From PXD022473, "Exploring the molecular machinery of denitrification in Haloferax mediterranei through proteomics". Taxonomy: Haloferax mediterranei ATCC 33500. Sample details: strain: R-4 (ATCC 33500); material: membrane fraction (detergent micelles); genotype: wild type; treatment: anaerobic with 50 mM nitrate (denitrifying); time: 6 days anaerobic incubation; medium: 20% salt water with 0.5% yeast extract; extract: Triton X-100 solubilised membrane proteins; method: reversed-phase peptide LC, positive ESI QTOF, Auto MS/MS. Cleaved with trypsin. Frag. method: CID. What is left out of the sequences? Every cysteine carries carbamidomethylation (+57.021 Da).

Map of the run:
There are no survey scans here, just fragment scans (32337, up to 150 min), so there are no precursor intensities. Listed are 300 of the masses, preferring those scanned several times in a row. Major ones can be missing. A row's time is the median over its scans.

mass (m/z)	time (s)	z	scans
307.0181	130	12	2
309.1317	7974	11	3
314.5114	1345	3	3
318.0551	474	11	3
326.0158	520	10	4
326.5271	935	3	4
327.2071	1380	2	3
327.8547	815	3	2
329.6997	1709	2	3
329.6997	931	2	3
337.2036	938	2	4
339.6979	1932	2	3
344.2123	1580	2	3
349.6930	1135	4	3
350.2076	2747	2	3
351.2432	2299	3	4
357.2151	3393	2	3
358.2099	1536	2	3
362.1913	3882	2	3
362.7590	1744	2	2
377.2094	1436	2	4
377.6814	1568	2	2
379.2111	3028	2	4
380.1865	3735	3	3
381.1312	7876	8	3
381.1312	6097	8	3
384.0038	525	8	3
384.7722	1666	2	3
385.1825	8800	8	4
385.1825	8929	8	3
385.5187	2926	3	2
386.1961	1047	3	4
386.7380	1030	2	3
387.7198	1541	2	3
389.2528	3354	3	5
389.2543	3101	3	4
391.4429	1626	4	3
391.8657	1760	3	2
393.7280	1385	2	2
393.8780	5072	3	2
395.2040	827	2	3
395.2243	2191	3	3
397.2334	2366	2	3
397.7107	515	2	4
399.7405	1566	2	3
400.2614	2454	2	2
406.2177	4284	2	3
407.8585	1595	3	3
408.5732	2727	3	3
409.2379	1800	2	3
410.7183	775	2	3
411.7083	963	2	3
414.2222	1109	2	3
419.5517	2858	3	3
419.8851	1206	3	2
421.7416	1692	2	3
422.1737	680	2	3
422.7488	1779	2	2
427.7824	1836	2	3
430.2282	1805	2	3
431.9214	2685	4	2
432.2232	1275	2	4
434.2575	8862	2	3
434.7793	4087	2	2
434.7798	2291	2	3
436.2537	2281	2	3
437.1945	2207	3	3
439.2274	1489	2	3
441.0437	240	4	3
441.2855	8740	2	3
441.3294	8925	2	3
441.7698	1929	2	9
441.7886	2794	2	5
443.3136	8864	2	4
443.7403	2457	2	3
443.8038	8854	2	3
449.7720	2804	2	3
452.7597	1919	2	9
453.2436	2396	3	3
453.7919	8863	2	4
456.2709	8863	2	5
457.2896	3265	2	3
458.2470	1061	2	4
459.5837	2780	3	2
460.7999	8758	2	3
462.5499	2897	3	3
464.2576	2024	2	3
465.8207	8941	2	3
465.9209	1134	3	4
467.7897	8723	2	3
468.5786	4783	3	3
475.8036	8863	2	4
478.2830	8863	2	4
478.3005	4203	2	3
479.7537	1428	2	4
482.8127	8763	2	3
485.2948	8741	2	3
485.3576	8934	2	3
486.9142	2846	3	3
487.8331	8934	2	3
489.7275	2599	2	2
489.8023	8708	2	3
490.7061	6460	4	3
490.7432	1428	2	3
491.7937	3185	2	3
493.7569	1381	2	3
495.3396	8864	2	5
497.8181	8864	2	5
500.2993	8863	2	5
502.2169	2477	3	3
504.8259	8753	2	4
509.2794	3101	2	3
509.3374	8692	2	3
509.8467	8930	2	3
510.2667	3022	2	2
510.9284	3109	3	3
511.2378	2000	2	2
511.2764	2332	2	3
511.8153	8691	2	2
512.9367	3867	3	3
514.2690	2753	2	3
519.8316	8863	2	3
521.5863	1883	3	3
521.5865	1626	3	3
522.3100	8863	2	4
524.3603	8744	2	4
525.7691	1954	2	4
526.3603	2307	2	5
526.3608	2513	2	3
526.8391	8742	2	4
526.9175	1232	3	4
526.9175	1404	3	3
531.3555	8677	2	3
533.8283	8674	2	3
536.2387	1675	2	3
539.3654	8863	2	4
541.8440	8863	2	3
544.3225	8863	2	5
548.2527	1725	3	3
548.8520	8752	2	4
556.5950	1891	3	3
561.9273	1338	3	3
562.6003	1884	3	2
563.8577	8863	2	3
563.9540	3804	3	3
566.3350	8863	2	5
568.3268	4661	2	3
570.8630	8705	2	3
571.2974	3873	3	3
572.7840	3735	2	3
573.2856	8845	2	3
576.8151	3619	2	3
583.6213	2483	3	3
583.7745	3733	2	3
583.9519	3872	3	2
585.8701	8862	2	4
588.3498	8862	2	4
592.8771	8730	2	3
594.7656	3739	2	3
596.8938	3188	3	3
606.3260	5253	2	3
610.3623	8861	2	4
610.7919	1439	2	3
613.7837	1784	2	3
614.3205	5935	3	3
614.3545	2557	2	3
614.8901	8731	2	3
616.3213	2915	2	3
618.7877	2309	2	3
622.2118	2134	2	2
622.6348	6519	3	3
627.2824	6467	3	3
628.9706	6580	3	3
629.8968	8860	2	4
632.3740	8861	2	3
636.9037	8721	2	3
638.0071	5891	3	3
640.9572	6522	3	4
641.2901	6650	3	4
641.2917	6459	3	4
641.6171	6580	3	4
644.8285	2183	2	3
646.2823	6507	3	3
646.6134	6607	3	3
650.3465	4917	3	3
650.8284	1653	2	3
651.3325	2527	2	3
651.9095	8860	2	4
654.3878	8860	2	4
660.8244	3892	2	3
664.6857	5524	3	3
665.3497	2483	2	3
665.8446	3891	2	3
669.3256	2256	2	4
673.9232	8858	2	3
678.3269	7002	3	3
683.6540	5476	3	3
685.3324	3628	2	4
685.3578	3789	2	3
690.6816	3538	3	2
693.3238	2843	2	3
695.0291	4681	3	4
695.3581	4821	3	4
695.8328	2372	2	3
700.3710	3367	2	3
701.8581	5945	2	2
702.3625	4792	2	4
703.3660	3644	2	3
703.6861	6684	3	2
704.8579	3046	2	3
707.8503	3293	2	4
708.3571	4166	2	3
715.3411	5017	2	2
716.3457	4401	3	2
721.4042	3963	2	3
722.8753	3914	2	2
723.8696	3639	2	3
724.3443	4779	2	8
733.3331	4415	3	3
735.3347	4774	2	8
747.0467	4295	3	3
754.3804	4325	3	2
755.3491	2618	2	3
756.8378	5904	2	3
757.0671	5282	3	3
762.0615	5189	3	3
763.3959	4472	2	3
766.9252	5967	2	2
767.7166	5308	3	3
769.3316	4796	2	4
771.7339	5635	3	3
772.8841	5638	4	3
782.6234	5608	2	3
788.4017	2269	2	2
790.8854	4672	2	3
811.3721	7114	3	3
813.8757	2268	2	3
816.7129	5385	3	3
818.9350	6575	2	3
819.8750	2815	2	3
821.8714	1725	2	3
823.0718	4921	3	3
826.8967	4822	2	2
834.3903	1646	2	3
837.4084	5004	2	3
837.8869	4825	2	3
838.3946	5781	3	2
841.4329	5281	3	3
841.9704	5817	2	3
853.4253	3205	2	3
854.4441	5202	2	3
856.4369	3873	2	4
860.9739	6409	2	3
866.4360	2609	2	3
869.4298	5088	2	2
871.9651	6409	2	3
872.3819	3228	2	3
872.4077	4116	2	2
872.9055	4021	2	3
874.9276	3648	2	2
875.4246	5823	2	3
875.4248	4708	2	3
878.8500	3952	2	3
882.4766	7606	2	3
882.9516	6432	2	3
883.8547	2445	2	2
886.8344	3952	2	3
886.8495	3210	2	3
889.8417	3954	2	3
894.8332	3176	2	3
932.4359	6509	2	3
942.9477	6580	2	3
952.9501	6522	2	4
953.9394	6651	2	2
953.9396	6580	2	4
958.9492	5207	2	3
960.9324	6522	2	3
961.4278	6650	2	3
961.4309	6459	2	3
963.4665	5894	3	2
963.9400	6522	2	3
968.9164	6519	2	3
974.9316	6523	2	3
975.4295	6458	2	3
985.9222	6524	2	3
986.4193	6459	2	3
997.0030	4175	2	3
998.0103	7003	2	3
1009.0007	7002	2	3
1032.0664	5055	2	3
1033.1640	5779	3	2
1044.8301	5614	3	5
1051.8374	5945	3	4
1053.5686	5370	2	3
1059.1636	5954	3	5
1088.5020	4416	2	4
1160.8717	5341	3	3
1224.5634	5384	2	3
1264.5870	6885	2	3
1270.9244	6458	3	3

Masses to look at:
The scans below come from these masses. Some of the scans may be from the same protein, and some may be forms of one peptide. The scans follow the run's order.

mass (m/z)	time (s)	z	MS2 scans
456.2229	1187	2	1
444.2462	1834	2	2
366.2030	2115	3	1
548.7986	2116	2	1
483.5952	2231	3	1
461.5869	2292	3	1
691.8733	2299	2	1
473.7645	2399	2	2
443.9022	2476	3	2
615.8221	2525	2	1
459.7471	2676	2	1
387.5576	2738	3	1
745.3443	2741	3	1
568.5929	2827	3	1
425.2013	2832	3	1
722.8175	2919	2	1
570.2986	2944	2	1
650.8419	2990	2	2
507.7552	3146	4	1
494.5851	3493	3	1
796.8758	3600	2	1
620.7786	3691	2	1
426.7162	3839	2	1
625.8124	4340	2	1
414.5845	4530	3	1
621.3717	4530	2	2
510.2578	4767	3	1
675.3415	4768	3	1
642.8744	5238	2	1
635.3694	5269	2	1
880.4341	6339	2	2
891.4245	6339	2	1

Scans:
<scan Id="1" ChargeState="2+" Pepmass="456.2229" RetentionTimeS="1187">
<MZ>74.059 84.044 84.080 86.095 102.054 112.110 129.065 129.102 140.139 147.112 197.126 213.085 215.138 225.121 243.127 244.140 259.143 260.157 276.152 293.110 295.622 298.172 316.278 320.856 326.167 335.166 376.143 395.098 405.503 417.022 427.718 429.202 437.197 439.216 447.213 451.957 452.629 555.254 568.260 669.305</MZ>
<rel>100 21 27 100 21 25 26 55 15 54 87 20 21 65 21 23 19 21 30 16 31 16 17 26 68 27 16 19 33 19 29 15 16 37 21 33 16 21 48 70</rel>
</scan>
Plausible peptides: {"ELTEYEK": 0.99}
From: Sulfatase N-terminal domain-containing protein (C439_12554, M0IST6)
Assignments:
- y1, 147.112
- y2, 276.152
- y3, 439.216
- y4, 568.260
- y5, 669.305
- y1-18, 129.102
- b2-18, 225.121
- b3-18, 326.167
- a1, 102.054
- a2, 215.138
- precursor-18(2+), 447.213
- imm. T, 74.059
- imm. E-18, 84.044
- imm. K-17, 84.080
- imm. L/I, 86.095

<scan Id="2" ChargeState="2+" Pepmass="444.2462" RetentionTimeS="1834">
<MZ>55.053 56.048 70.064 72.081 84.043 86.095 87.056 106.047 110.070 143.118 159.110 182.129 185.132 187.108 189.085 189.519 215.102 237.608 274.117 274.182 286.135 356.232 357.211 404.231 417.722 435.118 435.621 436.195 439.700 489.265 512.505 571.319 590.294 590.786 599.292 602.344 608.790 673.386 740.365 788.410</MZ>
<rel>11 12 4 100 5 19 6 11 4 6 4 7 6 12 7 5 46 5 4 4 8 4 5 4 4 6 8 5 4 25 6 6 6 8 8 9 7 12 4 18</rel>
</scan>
Plausible peptides: {"VDALDQVK": 0.99}
From: Sulfatase N-terminal domain-containing protein (C439_12554, M0IST6)
Assignments:
- y4, 489.265
- y5, 602.344
- y6, 673.386
- y7, 788.410
- b2, 215.102
- b3, 286.135
- y3-17, 357.211
- a2, 187.108
- imm. V, 72.081
- imm. Q-17, 84.043
- imm. L/I, 86.095

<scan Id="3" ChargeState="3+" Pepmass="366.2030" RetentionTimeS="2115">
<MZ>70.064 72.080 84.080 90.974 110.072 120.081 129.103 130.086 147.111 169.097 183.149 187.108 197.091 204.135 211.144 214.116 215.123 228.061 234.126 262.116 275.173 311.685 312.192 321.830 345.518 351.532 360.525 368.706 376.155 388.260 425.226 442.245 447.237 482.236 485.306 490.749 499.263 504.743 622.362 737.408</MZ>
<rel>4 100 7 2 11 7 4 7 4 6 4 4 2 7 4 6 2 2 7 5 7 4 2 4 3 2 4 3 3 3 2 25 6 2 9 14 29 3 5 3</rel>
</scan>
Plausible peptides: {"VNFNHPLAGK": 0.99}
From: peptidylprolyl isomerase (C439_01857, M0J9I1)
Assignments:
- y1, 147.111
- y2, 204.135
- y3, 275.173
- y4, 388.260
- y5, 485.306
- y6, 622.362
- y6(2+), 311.685
- y7(2+), 368.706
- y8(2+), 442.245
- y9(2+), 499.263
- b2, 214.116
- b8(2+), 447.237
- y1-18, 129.103
- y1-17, 130.086
- y2-17, 187.108
- y9-17(2+), 490.749
- b2-17, 197.091
- precursor-17(3+), 360.525
- internal PL-28, 183.149
- internal PL, 211.144
- internal NF, 262.116
- imm. P, 70.064
- imm. V, 72.080
- imm. K-17, 84.080
- imm. H, 110.072
- imm. F, 120.081

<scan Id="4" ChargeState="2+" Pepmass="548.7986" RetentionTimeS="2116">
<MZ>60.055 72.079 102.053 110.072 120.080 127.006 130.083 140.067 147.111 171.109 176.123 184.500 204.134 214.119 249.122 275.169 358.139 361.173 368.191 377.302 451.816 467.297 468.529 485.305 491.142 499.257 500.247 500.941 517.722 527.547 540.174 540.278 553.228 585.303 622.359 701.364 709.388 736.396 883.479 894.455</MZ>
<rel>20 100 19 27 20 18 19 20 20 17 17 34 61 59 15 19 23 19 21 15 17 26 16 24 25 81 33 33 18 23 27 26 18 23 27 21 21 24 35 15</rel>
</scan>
Same neutral mass as scan 3, in a different charge state and at about the same time. The peaks in common include that scan's b2, y1, y2, y3, y5, y6 and y9(2+).
Plausible peptides: {"VNFNHPLAGK": 0.99}
From: peptidylprolyl isomerase (C439_01857, M0J9I1)
Assignments:
- y1, 147.111
- y2, 204.134
- y3, 275.169
- y5, 485.305
- y6, 622.359
- y7, 736.396
- y8, 883.479
- y9(2+), 499.257
- b2, 214.119
- y1-17, 130.083
- precursor-17(2+), 540.278
- imm. V, 72.079
- imm. H, 110.072
- imm. F, 120.080

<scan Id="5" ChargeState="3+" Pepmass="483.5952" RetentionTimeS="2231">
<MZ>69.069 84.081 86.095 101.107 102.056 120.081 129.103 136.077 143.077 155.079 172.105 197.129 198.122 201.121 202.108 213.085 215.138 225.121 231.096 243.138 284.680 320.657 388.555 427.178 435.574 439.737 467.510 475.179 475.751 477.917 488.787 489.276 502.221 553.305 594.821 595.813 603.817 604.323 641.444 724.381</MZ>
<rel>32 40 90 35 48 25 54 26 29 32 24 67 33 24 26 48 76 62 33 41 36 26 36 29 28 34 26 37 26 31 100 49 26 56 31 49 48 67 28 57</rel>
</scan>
Plausible peptides: none found

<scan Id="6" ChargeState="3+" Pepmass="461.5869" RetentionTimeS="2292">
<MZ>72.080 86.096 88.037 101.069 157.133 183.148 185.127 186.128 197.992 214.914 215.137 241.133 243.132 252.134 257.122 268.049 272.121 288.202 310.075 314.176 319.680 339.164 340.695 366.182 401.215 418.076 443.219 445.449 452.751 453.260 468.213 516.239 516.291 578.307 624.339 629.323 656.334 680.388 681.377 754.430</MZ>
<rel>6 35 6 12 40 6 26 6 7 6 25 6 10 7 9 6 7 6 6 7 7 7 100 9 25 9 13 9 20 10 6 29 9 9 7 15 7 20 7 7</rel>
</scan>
Plausible peptides: {"AIAAK(carb)QQIDPER": 0.35}
From: Sulfatase N-terminal domain-containing protein (C439_12554, M0IST6), if the peptide is right
Assignments:
- y3, 401.215
- y4, 516.239
- y5, 629.323
- y7(2+), 443.219
- b2, 185.127
- b7, 754.430
- a2, 157.133
- imm. L/I, 86.096
- imm. Q, 101.069

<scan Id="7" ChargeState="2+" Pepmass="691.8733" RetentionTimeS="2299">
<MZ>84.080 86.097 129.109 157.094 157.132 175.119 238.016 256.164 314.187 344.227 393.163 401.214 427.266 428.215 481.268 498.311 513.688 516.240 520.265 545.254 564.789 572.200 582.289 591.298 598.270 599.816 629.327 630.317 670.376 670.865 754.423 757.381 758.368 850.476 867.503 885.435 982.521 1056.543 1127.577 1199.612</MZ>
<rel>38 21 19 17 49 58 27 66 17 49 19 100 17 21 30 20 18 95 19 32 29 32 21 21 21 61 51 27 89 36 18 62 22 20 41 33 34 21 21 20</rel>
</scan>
Plausible peptides: {"AIAAK(carb)QQIDPER": 0.90}
From: Sulfatase N-terminal domain-containing protein (C439_12554, M0IST6)
Assignments:
- y1, 175.119
- y3, 401.214
- y4, 516.240
- y5, 629.327
- y6, 757.381
- y7, 885.435
- y8, 1056.543
- y9, 1127.577
- y10(2+), 599.816
- b3, 256.164
- b5, 498.311
- b7, 754.423
- b8, 867.503
- b9, 982.521
- y8-17(2+), 520.265
- y10-17(2+), 591.298
- b5-17, 481.268
- b8-17, 850.476
- a2, 157.132
- internal IAAK(carb), 427.266
- imm. L/I, 86.097

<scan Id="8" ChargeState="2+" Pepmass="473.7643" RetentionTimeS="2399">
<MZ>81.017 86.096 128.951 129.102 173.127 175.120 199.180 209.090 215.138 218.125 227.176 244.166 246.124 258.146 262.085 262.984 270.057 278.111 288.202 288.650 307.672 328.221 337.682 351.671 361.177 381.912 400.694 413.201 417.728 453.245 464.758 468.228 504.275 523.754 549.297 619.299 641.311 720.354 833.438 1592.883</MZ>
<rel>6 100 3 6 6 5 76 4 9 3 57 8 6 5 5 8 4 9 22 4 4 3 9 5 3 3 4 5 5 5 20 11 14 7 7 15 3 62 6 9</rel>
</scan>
Plausible peptides: {"LLTDTDIR": 0.99}
From: AsnC family transcriptional regulator (lrp, I3R177)
Assignments:
- y1, 175.120
- y2, 288.202
- y4, 504.275
- y5, 619.299
- y6, 720.354
- y7, 833.438
- b2, 227.176
- b3, 328.221
- y6-18(2+), 351.671
- b6-18, 641.311
- a2, 199.180
- precursor-18(2+), 464.758
- internal LT, 215.138
- imm. L/I, 86.096

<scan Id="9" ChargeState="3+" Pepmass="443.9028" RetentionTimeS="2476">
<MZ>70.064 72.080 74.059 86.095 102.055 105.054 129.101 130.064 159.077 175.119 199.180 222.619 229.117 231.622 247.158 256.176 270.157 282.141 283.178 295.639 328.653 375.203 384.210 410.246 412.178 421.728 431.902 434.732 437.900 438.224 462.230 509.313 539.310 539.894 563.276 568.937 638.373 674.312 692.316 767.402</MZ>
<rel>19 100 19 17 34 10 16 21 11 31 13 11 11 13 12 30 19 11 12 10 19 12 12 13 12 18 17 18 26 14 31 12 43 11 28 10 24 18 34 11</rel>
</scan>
Plausible peptides: {"RVPWVETSAER": 0.99}
From: Sulfatase N-terminal domain-containing protein (C439_12554, M0IST6)
Assignments:
- y1, 175.119
- y3, 375.203
- y4, 462.230
- y4(2+), 231.622
- y5, 563.276
- y5(2+), 282.141
- y6, 692.316
- b2, 256.176
- b4, 539.310
- b4(2+), 270.157
- b5, 638.373
- b6(2+), 384.210
- b7(2+), 434.732
- y6-18, 674.312
- precursor-18(3+), 437.900
- precursor-17(3+), 438.224
- internal SA, 159.077
- internal VE, 229.117
- imm. P, 70.064
- imm. V, 72.080
- imm. T, 74.059
- imm. E, 102.055

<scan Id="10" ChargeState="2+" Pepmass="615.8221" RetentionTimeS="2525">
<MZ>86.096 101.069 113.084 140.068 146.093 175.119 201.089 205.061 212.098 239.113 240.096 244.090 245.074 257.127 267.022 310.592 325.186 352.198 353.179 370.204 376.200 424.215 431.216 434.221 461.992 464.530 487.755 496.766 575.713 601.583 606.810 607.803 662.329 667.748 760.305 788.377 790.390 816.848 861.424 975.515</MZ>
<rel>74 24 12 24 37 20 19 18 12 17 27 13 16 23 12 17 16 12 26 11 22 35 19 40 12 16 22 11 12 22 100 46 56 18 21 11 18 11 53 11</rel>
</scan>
Plausible peptides: {"QQIAQDIMQR": 0.90}
From: peptidylprolyl isomerase (C439_01857, M0J9I1)
Assignments:
- y1, 175.119
- y3, 434.221
- y5, 662.329
- y6, 790.390
- y7, 861.424
- y7(2+), 431.216
- y8(2+), 487.755
- b2, 257.127
- b3, 370.204
- b2-18, 239.113
- b2-17, 240.096
- b3-18, 352.198
- b3-17, 353.179
- b4-17, 424.215
- precursor-18(2+), 606.810
- internal QD, 244.090
- imm. L/I, 86.096

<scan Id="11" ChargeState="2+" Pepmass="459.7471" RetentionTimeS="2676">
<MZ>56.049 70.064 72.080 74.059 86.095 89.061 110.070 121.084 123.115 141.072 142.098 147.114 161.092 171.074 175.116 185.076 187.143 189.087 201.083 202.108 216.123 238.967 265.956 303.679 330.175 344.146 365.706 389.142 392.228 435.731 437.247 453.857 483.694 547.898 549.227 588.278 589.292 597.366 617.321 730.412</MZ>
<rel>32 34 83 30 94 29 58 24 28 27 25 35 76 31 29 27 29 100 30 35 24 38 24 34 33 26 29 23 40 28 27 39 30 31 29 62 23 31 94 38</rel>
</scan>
Plausible peptides: {"STLDDIVR": 0.90}
From: Uncharacterized protein (HFX_6410, I3RBB9)
Assignments:
- y1, 175.116
- y5, 617.321
- y6, 730.412
- y6(2+), 365.706
- b2, 189.087
- b2-18, 171.074
- a2, 161.092
- internal LDD, 344.146
- imm. V, 72.080
- imm. T, 74.059
- imm. L/I, 86.095

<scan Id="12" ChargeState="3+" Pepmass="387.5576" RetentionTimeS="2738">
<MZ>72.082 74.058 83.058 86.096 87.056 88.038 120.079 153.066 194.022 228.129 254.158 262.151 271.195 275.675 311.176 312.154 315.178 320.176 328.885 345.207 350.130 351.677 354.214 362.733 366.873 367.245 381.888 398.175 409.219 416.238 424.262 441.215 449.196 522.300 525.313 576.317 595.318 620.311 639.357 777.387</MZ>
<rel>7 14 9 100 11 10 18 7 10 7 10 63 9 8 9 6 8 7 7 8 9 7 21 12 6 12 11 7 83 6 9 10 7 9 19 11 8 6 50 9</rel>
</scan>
Plausible peptides: {"RPIGTNIFSR": 0.99}
From: Sulfatase N-terminal domain-containing protein (C439_12554, M0IST6)
Assignments:
- y2, 262.151
- y3, 409.219
- y4, 522.300
- b2, 254.158
- b3, 367.245
- b4, 424.262
- b5, 525.313
- b6, 639.357
- y7-17, 777.387
- b6-18(2+), 311.176
- imm. T, 74.058
- imm. L/I, 86.096
- imm. N, 87.056
- imm. F, 120.079

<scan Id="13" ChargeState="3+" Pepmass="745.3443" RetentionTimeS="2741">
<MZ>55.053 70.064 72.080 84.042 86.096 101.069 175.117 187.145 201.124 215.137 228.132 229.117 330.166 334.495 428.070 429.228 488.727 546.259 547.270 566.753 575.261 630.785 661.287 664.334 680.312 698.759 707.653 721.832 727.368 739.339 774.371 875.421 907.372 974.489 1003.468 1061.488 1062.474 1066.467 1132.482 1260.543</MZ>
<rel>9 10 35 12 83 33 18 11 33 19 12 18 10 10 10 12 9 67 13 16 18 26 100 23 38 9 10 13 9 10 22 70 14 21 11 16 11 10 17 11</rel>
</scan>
Plausible peptides: {"IDEDDRYPGAQVTIDGEQGR": 0.90}
From: peptidylprolyl isomerase (C439_01857, M0J9I1)
Assignments:
- y1, 175.117
- y5, 546.259
- y6, 661.287
- y7, 774.371
- y8, 875.421
- y9, 974.489
- y13(2+), 664.334
- y18(2+), 1003.468
- y19(3+), 707.653
- b2, 229.117
- b7, 907.372
- b10, 1132.482
- b10(2+), 566.753
- b11, 1260.543
- b11(2+), 630.785
- b12(2+), 680.312
- b13-18(2+), 721.832
- a2, 201.124
- a3, 330.166
- precursor-18(3+), 739.339
- internal TI-28, 187.145
- internal TI, 215.137
- internal QV, 228.132
- imm. P, 70.064
- imm. V, 72.080
- imm. L/I, 86.096

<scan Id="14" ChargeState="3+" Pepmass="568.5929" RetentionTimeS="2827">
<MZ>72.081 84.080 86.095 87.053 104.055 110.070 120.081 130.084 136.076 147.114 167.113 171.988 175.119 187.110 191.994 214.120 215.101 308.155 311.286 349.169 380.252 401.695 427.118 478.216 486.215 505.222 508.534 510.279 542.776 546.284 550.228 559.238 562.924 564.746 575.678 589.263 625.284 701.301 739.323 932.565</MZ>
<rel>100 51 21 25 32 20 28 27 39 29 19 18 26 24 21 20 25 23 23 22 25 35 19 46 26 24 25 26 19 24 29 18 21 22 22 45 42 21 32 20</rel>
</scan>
Plausible peptides: {"MKDVDVNYNFESDK": 0.99}
From: Sulfatase N-terminal domain-containing protein (C439_12554, M0IST6)
Assignments:
- y1, 147.114
- y3, 349.169
- y4, 478.216
- y5, 625.284
- y6, 739.323
- b5, 589.263
- b7(2+), 401.695
- y1-17, 130.084
- precursor-17(3+), 562.924
- internal DV-28, 187.110
- internal VN, 214.120
- internal DV, 215.101
- imm. V, 72.081
- imm. K-17, 84.080
- imm. M, 104.055
- imm. F, 120.081
- imm. Y, 136.076

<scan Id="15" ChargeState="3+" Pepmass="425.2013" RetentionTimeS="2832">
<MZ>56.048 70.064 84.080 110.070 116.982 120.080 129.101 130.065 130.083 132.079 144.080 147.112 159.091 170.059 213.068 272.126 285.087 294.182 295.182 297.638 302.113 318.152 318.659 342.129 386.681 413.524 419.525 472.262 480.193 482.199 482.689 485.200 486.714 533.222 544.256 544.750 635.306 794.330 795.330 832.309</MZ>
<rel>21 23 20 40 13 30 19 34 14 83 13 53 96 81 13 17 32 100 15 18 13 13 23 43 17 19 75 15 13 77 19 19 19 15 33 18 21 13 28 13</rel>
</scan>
Plausible peptides: {"WDTVHPEDFK": 0.99}
From: Sulfatase N-terminal domain-containing protein (C439_12554, M0IST6)
Assignments:
- y1, 147.112
- y2, 294.182
- y5, 635.306
- y5(2+), 318.152
- y6(2+), 386.681
- y9(2+), 544.256
- b2, 302.113
- y1-18, 129.101
- precursor-17(3+), 419.525
- internal PED, 342.129
- imm. P, 70.064
- imm. K-17, 84.080
- imm. H, 110.070
- imm. F, 120.080
- imm. W, 159.091

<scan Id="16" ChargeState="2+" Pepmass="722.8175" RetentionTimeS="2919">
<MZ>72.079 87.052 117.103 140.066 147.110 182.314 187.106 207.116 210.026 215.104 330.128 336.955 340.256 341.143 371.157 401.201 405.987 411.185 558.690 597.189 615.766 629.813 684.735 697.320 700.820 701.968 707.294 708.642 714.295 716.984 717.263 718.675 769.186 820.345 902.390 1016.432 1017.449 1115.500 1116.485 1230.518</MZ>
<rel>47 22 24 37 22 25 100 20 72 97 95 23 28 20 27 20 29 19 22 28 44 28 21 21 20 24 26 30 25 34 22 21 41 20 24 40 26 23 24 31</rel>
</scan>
Plausible peptides: {"DVDVNYNFESDK": 0.99}
From: Sulfatase N-terminal domain-containing protein (C439_12554, M0IST6)
Assignments:
- y1, 147.110
- y7, 902.390
- y8, 1016.432
- y9, 1115.500
- y10, 1230.518
- y10(2+), 615.766
- b2, 215.104
- b3, 330.128
- b7, 820.345
- b4-18, 411.185
- a2, 187.106
- precursor-17(2+), 714.295
- imm. V, 72.079

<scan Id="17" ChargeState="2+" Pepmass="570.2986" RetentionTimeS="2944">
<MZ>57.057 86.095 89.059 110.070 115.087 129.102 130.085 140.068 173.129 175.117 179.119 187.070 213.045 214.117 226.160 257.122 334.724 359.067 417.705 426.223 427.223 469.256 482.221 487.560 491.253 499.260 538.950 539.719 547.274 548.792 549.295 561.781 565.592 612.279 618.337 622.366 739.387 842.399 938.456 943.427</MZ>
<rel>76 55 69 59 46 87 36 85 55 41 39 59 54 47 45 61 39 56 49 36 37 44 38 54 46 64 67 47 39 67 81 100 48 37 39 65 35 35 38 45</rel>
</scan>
Plausible peptides: unknown

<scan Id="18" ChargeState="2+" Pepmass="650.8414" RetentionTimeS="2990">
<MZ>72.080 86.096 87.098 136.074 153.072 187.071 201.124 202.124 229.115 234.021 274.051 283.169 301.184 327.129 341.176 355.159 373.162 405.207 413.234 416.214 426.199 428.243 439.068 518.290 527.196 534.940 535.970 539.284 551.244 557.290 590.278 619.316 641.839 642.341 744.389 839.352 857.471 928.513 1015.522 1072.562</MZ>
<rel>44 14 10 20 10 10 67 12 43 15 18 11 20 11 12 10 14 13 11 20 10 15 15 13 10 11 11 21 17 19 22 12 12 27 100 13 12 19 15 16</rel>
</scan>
Plausible peptides: {"VEGSALPEITER": 0.99}
From: AsnC family transcriptional regulator (lrp, I3R177)
Assignments:
- y3, 405.207
- y4, 518.290
- y6, 744.389
- y7, 857.471
- y8, 928.513
- y9, 1015.522
- y10, 1072.562
- b2, 229.115
- b6, 557.290
- b4-18, 355.159
- b5-18, 426.199
- b6-18, 539.284
- a2, 201.124
- precursor-18(2+), 641.839
- internal EG, 187.071
- imm. V, 72.080
- imm. L/I, 86.096

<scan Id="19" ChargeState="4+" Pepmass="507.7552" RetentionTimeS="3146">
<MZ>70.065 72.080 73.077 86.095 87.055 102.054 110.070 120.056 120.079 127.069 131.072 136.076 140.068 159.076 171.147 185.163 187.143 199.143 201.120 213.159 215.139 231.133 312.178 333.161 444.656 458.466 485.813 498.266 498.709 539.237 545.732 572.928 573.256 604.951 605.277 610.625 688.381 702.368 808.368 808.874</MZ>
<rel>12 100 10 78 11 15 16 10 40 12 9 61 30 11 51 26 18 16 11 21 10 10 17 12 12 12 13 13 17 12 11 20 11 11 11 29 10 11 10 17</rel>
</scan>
Plausible peptides: {"VVITADHGEAFGEYNIHR": 0.90}
From: Sulfatase N-terminal domain-containing protein (C439_12554, M0IST6)
Assignments:
- y2, 312.178
- y5, 702.368
- y14(2+), 808.368
- y14(3+), 539.237
- y15(3+), 572.928
- y16(3+), 610.625
- b2, 199.143
- a2, 171.147
- internal VI-28, 185.163
- internal IT-28, 187.143
- internal VI, 213.159
- internal IT, 215.139
- imm. V, 72.080
- imm. L/I, 86.095
- imm. N, 87.055
- imm. E, 102.054
- imm. H, 110.070
- imm. F, 120.079
- imm. Y, 136.076
- y14(2+)+i, 808.874

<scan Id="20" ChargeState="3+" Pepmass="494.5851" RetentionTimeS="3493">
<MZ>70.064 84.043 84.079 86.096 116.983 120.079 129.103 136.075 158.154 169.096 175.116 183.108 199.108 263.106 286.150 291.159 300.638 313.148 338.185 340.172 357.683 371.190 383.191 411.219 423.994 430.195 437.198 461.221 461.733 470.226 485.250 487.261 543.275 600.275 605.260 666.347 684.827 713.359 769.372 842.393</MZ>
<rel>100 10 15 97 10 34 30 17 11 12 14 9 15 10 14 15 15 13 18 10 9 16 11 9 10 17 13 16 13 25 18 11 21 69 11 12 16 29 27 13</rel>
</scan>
Plausible peptides: {"IKDDAPELDFYR": 0.90}
From: Sulfatase N-terminal domain-containing protein (C439_12554, M0IST6)
Assignments:
- y1, 175.116
- y2, 338.185
- y3, 485.250
- y4, 600.275
- y4(2+), 300.638
- y5, 713.359
- y6, 842.393
- y7(2+), 470.226
- y11(2+), 684.827
- b5, 543.275
- b7, 769.372
- y7-18(2+), 461.221
- internal AP, 169.096
- internal APEL, 411.219
- internal KDDA, 430.195
- imm. P, 70.064
- imm. E-18, 84.043
- imm. K-17, 84.079
- imm. L/I, 86.096
- imm. F, 120.079
- imm. Y, 136.075

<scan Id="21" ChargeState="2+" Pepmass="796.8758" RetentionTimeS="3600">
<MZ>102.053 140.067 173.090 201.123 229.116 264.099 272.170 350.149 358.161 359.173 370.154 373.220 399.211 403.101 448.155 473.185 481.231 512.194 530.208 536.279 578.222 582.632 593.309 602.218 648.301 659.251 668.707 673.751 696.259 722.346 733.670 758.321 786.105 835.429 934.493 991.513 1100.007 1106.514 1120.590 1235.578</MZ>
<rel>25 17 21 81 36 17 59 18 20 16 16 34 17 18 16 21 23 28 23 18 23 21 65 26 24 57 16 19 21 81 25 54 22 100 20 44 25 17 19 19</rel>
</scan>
Plausible peptides: {"DLEDEGVIEGYTPR": 0.99}
From: AsnC family transcriptional regulator (lrp, I3R177)
Assignments:
- y2, 272.170
- y3, 373.220
- y4, 536.279
- y5, 593.309
- y6, 722.346
- y7, 835.429
- y8, 934.493
- y9, 991.513
- y11, 1235.578
- b2, 229.116
- b3, 358.161
- b4, 473.185
- b6, 659.251
- b7, 758.321
- a2, 201.123
- imm. E, 102.053

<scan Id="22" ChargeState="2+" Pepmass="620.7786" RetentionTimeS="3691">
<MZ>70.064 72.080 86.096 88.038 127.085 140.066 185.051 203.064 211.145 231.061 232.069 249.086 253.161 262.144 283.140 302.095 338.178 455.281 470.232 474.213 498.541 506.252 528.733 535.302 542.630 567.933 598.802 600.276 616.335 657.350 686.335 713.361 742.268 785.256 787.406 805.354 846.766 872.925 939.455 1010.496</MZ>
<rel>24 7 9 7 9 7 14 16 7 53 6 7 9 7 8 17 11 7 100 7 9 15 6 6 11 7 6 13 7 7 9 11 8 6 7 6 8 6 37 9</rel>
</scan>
Against scan 20, the neutral mass is about 241.19 Da lighter. Shared peaks include scan 20's y2, y4, y5 and y7(2+).
Plausible peptides: {"DDAPELDFYR": 0.99}
From: Sulfatase N-terminal domain-containing protein (C439_12554, M0IST6)
Assignments:
- y2, 338.178
- y4, 600.276
- y5, 713.361
- y7, 939.455
- y7(2+), 470.232
- y8, 1010.496
- b2, 231.061
- b3, 302.095
- a1, 88.038
- a2, 203.064
- imm. P, 70.064
- imm. L/I, 86.096

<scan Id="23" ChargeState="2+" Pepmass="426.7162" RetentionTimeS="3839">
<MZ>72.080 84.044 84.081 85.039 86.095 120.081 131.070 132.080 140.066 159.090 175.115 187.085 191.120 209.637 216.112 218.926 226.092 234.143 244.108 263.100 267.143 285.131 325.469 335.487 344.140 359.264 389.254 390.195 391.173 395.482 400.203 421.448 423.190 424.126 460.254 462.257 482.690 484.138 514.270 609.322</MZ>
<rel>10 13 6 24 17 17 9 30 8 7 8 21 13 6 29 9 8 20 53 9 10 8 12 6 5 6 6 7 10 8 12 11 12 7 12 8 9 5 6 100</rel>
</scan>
Plausible peptides: {"GWFDISK": 0.75}
From: Sulfatase N-terminal domain-containing protein (C439_12554, M0IST6), if the peptide is right
Assignments:
- y2, 234.143
- y4, 462.257
- y5, 609.322
- b2, 244.108
- b3, 391.173
- a2, 216.112
- internal FD, 263.100
- imm. K-17, 84.081
- imm. L/I, 86.095
- imm. F, 120.081
- imm. W, 159.090

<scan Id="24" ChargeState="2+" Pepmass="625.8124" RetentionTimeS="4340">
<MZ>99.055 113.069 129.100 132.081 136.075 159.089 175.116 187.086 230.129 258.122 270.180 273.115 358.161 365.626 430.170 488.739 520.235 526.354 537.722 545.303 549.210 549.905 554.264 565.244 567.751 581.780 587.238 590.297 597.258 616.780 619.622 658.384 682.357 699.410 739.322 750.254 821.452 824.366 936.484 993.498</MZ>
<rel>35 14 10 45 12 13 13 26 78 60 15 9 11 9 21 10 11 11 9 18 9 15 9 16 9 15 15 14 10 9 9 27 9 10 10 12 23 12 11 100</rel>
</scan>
Plausible peptides: {"AWGDYIQELR": 0.99}
From: Sulfatase N-terminal domain-containing protein (C439_12554, M0IST6)
Assignments:
- y1, 175.116
- y4, 545.303
- y5, 658.384
- y6, 821.452
- y7, 936.484
- y8, 993.498
- y9(2+), 590.297
- b2, 258.122
- b4, 430.170
- y8-17(2+), 488.739
- y9-17(2+), 581.780
- a2, 230.129
- internal DYIQ, 520.235
- imm. Y, 136.075
- imm. W, 159.089

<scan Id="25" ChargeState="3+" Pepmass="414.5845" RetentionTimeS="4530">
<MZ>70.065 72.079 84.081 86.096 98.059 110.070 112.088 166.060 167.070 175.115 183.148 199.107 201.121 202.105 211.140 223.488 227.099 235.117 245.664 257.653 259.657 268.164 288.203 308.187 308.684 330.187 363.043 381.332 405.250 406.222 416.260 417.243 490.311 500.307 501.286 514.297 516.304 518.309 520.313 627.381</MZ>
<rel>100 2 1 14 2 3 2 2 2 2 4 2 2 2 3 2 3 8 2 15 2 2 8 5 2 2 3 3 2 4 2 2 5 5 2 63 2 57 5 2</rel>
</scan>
Plausible peptides: {"HPLGIPIPELR": 0.99}
From: Sulfatase N-terminal domain-containing protein (C439_12554, M0IST6)
Assignments:
- y2, 288.203
- y3, 417.243
- y4, 514.297
- y4(2+), 257.653
- y5, 627.381
- b2, 235.117
- b5, 518.309
- b5(2+), 259.657
- b6(2+), 308.187
- b3-18, 330.187
- a5, 490.311
- internal PLG, 268.164
- imm. P, 70.065
- imm. L/I, 86.096
- imm. H, 110.070
- imm. R-17, 112.088

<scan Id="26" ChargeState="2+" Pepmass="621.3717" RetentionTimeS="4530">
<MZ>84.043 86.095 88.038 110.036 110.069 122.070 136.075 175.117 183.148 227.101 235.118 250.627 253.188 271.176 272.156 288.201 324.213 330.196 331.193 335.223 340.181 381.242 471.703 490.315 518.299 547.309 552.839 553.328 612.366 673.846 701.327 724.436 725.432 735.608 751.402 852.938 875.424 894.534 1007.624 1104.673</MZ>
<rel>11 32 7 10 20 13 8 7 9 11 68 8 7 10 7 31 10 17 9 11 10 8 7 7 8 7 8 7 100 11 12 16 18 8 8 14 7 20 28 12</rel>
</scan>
The same neutral mass as scan 25, in a different charge state and at about the same time. The peaks in common include that scan's b2, b5 and y2.
Plausible peptides: {"HPLGIPIPELR": 0.99}
From: Sulfatase N-terminal domain-containing protein (C439_12554, M0IST6)
Assignments:
- y1, 175.117
- y2, 288.201
- y6, 724.436
- y8, 894.534
- y9, 1007.624
- y10, 1104.673
- y10(2+), 552.839
- b2, 235.118
- b5, 518.299
- y2-17, 271.176
- b3-18, 330.196
- precursor-18(2+), 612.366
- internal PE, 227.101
- imm. E-18, 84.043
- imm. L/I, 86.095
- imm. H, 110.069

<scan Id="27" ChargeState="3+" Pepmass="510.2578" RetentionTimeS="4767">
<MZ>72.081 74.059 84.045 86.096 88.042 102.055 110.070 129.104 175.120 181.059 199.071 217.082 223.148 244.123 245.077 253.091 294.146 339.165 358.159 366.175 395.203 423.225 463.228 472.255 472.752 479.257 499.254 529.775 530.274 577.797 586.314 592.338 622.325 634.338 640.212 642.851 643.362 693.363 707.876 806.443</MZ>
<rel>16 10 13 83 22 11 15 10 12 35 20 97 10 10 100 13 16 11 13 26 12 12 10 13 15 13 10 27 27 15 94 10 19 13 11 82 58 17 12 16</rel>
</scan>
Plausible peptides: {"DEILDHLANLGYR": 0.90}
From: Sulfatase N-terminal domain-containing protein (C439_12554, M0IST6)
Assignments:
- y1, 175.120
- y3, 395.203
- y5, 622.325
- y6, 693.363
- y7, 806.443
- y8(2+), 472.255
- y9(2+), 529.775
- y10(2+), 586.314
- y11(2+), 642.851
- b2, 245.077
- b3, 358.159
- y10-17(2+), 577.797
- y11-17(2+), 634.338
- a2, 217.082
- internal DH, 253.091
- internal LDH, 366.175
- internal ILDH, 479.257
- imm. E-18, 84.045
- imm. L/I, 86.096
- imm. E, 102.055
- imm. H, 110.070
- y8(2+)+i, 472.752
- y9(2+)+i, 530.274

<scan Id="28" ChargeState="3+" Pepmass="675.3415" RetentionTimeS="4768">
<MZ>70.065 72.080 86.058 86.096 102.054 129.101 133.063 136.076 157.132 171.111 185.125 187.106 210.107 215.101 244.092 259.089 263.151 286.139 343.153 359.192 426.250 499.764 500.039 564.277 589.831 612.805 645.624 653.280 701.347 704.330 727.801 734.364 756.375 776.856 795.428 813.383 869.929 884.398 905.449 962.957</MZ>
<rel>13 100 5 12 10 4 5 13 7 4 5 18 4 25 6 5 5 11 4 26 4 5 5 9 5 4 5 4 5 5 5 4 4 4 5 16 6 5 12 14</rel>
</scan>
Plausible peptides: {"VDALDQVKEEYDFLPDK": 0.90}
From: Sulfatase N-terminal domain-containing protein (C439_12554, M0IST6)
Assignments:
- y3, 359.192
- y6, 734.364
- y13(2+), 813.383
- y14(2+), 869.929
- y15(2+), 905.449
- y16(2+), 962.957
- b2, 215.101
- b3, 286.139
- b9(2+), 499.764
- b10(2+), 564.277
- b13(2+), 776.856
- y1-18, 129.101
- a2, 187.106
- internal DQ, 244.092
- internal EE, 259.089
- imm. P, 70.065
- imm. V, 72.080
- imm. L/I, 86.096
- imm. E, 102.054
- imm. Y, 136.076

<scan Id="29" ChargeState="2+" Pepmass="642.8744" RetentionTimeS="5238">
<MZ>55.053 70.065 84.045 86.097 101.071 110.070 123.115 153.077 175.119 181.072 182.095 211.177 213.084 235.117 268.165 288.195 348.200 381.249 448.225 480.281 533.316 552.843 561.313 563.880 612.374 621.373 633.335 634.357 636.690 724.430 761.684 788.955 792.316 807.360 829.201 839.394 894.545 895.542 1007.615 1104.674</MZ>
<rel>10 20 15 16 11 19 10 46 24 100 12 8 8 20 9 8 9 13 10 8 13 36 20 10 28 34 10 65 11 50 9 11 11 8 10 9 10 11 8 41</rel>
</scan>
Relative to scan 26, the neutral mass is about 43.01 Da heavier. The peaks in common include that scan's y1, y6, y8, y9, y10 and y10(2+). Moved by the same mass: scan 26's b5 to 561.313.
Plausible peptides: {"(carb)-HPLGIPIPELR": 0.90}
From: Sulfatase N-terminal domain-containing protein (C439_12554, M0IST6)
Assignments:
- y1, 175.119
- y6, 724.430
- y8, 894.545
- y9, 1007.615
- y10, 1104.674
- y10(2+), 552.843
- b1, 181.072
- b4, 448.225
- b5, 561.313
- a1, 153.077
- a5, 533.316
- precursor-17(2+), 634.357
- internal PLG, 268.165
- internal PLGI, 381.249
- imm. P, 70.065
- imm. E-18, 84.045
- imm. L/I, 86.097
- imm. H, 110.070
- y8+i, 895.542

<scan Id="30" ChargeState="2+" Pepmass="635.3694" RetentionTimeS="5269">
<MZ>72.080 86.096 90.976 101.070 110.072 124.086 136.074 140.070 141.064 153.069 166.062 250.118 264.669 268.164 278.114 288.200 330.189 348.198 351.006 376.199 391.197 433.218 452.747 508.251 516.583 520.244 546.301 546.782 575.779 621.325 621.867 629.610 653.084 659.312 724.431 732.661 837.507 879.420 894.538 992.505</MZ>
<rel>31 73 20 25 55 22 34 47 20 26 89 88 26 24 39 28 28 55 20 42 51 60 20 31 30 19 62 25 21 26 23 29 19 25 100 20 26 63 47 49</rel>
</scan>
Against scan 26, this peptide measures about 28.00 Da heavier. Recurring here: that scan's y2, y6 and y8. Shifted by that mass: that scan's b5 to 546.301.
Plausible peptides: {"(fo)-HPLGIPIPELR": 0.90}
From: Sulfatase N-terminal domain-containing protein (C439_12554, M0IST6)
Assignments:
- y2, 288.200
- y6, 724.431
- y7, 837.507
- y8, 894.538
- b1, 166.062
- b3, 376.199
- b4, 433.218
- b5, 546.301
- a3, 348.198
- internal PLG, 268.164
- imm. L/I, 86.096
- imm. H, 110.072

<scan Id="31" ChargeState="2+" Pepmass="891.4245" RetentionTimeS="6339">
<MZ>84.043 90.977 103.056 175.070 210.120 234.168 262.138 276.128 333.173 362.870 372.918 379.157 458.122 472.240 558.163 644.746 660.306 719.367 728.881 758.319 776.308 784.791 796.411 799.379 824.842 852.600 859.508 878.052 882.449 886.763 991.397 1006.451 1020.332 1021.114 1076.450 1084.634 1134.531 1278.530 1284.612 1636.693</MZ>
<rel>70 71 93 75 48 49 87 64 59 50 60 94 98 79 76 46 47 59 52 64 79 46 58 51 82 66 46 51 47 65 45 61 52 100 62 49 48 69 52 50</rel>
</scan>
Plausible peptides: {"AGLDGVEDLLESIDADK with a sodium ion in place of a proton (+21.982 Da); the site is not settled": 0.25}
From: Sulfatase N-terminal domain-containing protein (C439_12554, M0IST6), if the peptide is right
Assignments:
- y2, 262.138
- y3, 333.173
- b11, 1134.531

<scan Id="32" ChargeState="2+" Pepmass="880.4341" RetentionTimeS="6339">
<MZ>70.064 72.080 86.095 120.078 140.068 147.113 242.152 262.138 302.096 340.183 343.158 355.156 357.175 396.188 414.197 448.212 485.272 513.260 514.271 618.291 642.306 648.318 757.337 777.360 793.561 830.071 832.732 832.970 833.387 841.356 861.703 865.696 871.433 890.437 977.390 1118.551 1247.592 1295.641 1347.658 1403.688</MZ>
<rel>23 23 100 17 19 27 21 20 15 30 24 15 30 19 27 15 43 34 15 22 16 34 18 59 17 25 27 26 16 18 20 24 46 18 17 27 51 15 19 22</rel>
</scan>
Plausible peptides: {"AGLDGVEDLLESIDADK": 0.99}
From: Sulfatase N-terminal domain-containing protein (C439_12554, M0IST6)
Assignments:
- y1, 147.113
- y2, 262.138
- y4, 448.212
- y6, 648.318
- y7, 777.360
- y8, 890.437
- y10, 1118.551
- y11, 1247.592
- y13, 1403.688
- b3, 242.152
- b4, 357.175
- b5, 414.197
- b6, 513.260
- b7, 642.306
- b8, 757.337
- b5-18, 396.188
- a6, 485.272
- precursor-18(2+), 871.433
- internal DAD, 302.096
- internal GLDG, 343.158
- imm. V, 72.080
- imm. L/I, 86.095

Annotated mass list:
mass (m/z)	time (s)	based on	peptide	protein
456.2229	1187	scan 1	ELTEYEK	Sulfatase N-terminal domain-containing protein (M0IST6)
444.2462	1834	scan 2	VDALDQVK	Sulfatase N-terminal domain-containing protein (M0IST6)
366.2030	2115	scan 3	VNFNHPLAGK	peptidylprolyl isomerase (M0J9I1)
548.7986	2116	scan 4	VNFNHPLAGK	peptidylprolyl isomerase (M0J9I1)
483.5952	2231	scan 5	unassigned	-
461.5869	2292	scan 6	AIAAK(carb)QQIDPER (only a guess)	Sulfatase N-terminal domain-containing protein (M0IST6), if the peptide is right
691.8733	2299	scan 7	AIAAK(carb)QQIDPER	Sulfatase N-terminal domain-containing protein (M0IST6)
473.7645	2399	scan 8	LLTDTDIR	lrp
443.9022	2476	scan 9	RVPWVETSAER	Sulfatase N-terminal domain-containing protein (M0IST6)
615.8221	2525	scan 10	QQIAQDIMQR	peptidylprolyl isomerase (M0J9I1)
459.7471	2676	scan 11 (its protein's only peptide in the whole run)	STLDDIVR	Uncharacterized protein (I3RBB9) (rests on one peptide)
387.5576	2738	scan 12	RPIGTNIFSR	Sulfatase N-terminal domain-containing protein (M0IST6)
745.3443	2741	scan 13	IDEDDRYPGAQVTIDGEQGR	peptidylprolyl isomerase (M0J9I1)
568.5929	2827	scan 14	MKDVDVNYNFESDK	Sulfatase N-terminal domain-containing protein (M0IST6)
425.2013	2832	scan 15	WDTVHPEDFK	Sulfatase N-terminal domain-containing protein (M0IST6)
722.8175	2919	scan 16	DVDVNYNFESDK	Sulfatase N-terminal domain-containing protein (M0IST6)
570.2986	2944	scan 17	unassigned	-
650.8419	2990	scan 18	VEGSALPEITER	lrp
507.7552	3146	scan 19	VVITADHGEAFGEYNIHR	Sulfatase N-terminal domain-containing protein (M0IST6)
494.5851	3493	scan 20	IKDDAPELDFYR	Sulfatase N-terminal domain-containing protein (M0IST6)
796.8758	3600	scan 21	DLEDEGVIEGYTPR	lrp
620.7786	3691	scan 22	DDAPELDFYR	Sulfatase N-terminal domain-containing protein (M0IST6)
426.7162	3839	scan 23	GWFDISK (uncertain)	Sulfatase N-terminal domain-containing protein (M0IST6), if the peptide is right
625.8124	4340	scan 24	AWGDYIQELR	Sulfatase N-terminal domain-containing protein (M0IST6)
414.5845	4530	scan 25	HPLGIPIPELR	Sulfatase N-terminal domain-containing protein (M0IST6)
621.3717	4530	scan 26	HPLGIPIPELR	Sulfatase N-terminal domain-containing protein (M0IST6)
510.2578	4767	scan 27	DEILDHLANLGYR	Sulfatase N-terminal domain-containing protein (M0IST6)
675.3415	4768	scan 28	VDALDQVKEEYDFLPDK	Sulfatase N-terminal domain-containing protein (M0IST6)
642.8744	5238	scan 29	(carb)-HPLGIPIPELR	Sulfatase N-terminal domain-containing protein (M0IST6)
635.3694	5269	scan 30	(fo)-HPLGIPIPELR	Sulfatase N-terminal domain-containing protein (M0IST6)
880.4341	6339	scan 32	AGLDGVEDLLESIDADK	Sulfatase N-terminal domain-containing protein (M0IST6)
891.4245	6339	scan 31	AGLDGVEDLLESIDADK + a sodium ion in place of a proton (+21.982 Da) (site open) (only a guess)	Sulfatase N-terminal domain-containing protein (M0IST6), if the peptide is right

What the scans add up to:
- Scans 1, 2, 7, 9, 12, 14, 15, 16, 19, 20, 22, 24, 25, 26, 27, 28, 29, 30 and 32: 16 peptides of Sulfatase N-terminal domain-containing protein (C439_12554, M0IST6). These scans cover residues 23-32, 45-61, 121-130, 135-146, 157-168, 190-196, 212-292 and 297-309 of its 309 residues. Scans 6, 23 and 31 may belong here too.
- Scans 3, 4, 10 and 13: 3 peptides of peptidylprolyl isomerase (C439_01857, M0J9I1). These scans cover residues 140-159, 170-179 and 268-277 of its 335 residues.
- Scans 8, 18 and 21: 3 peptides of AsnC family transcriptional regulator (lrp, I3R177). These scans cover residues 42-55, 73-84 and 122-129 of its 152 residues.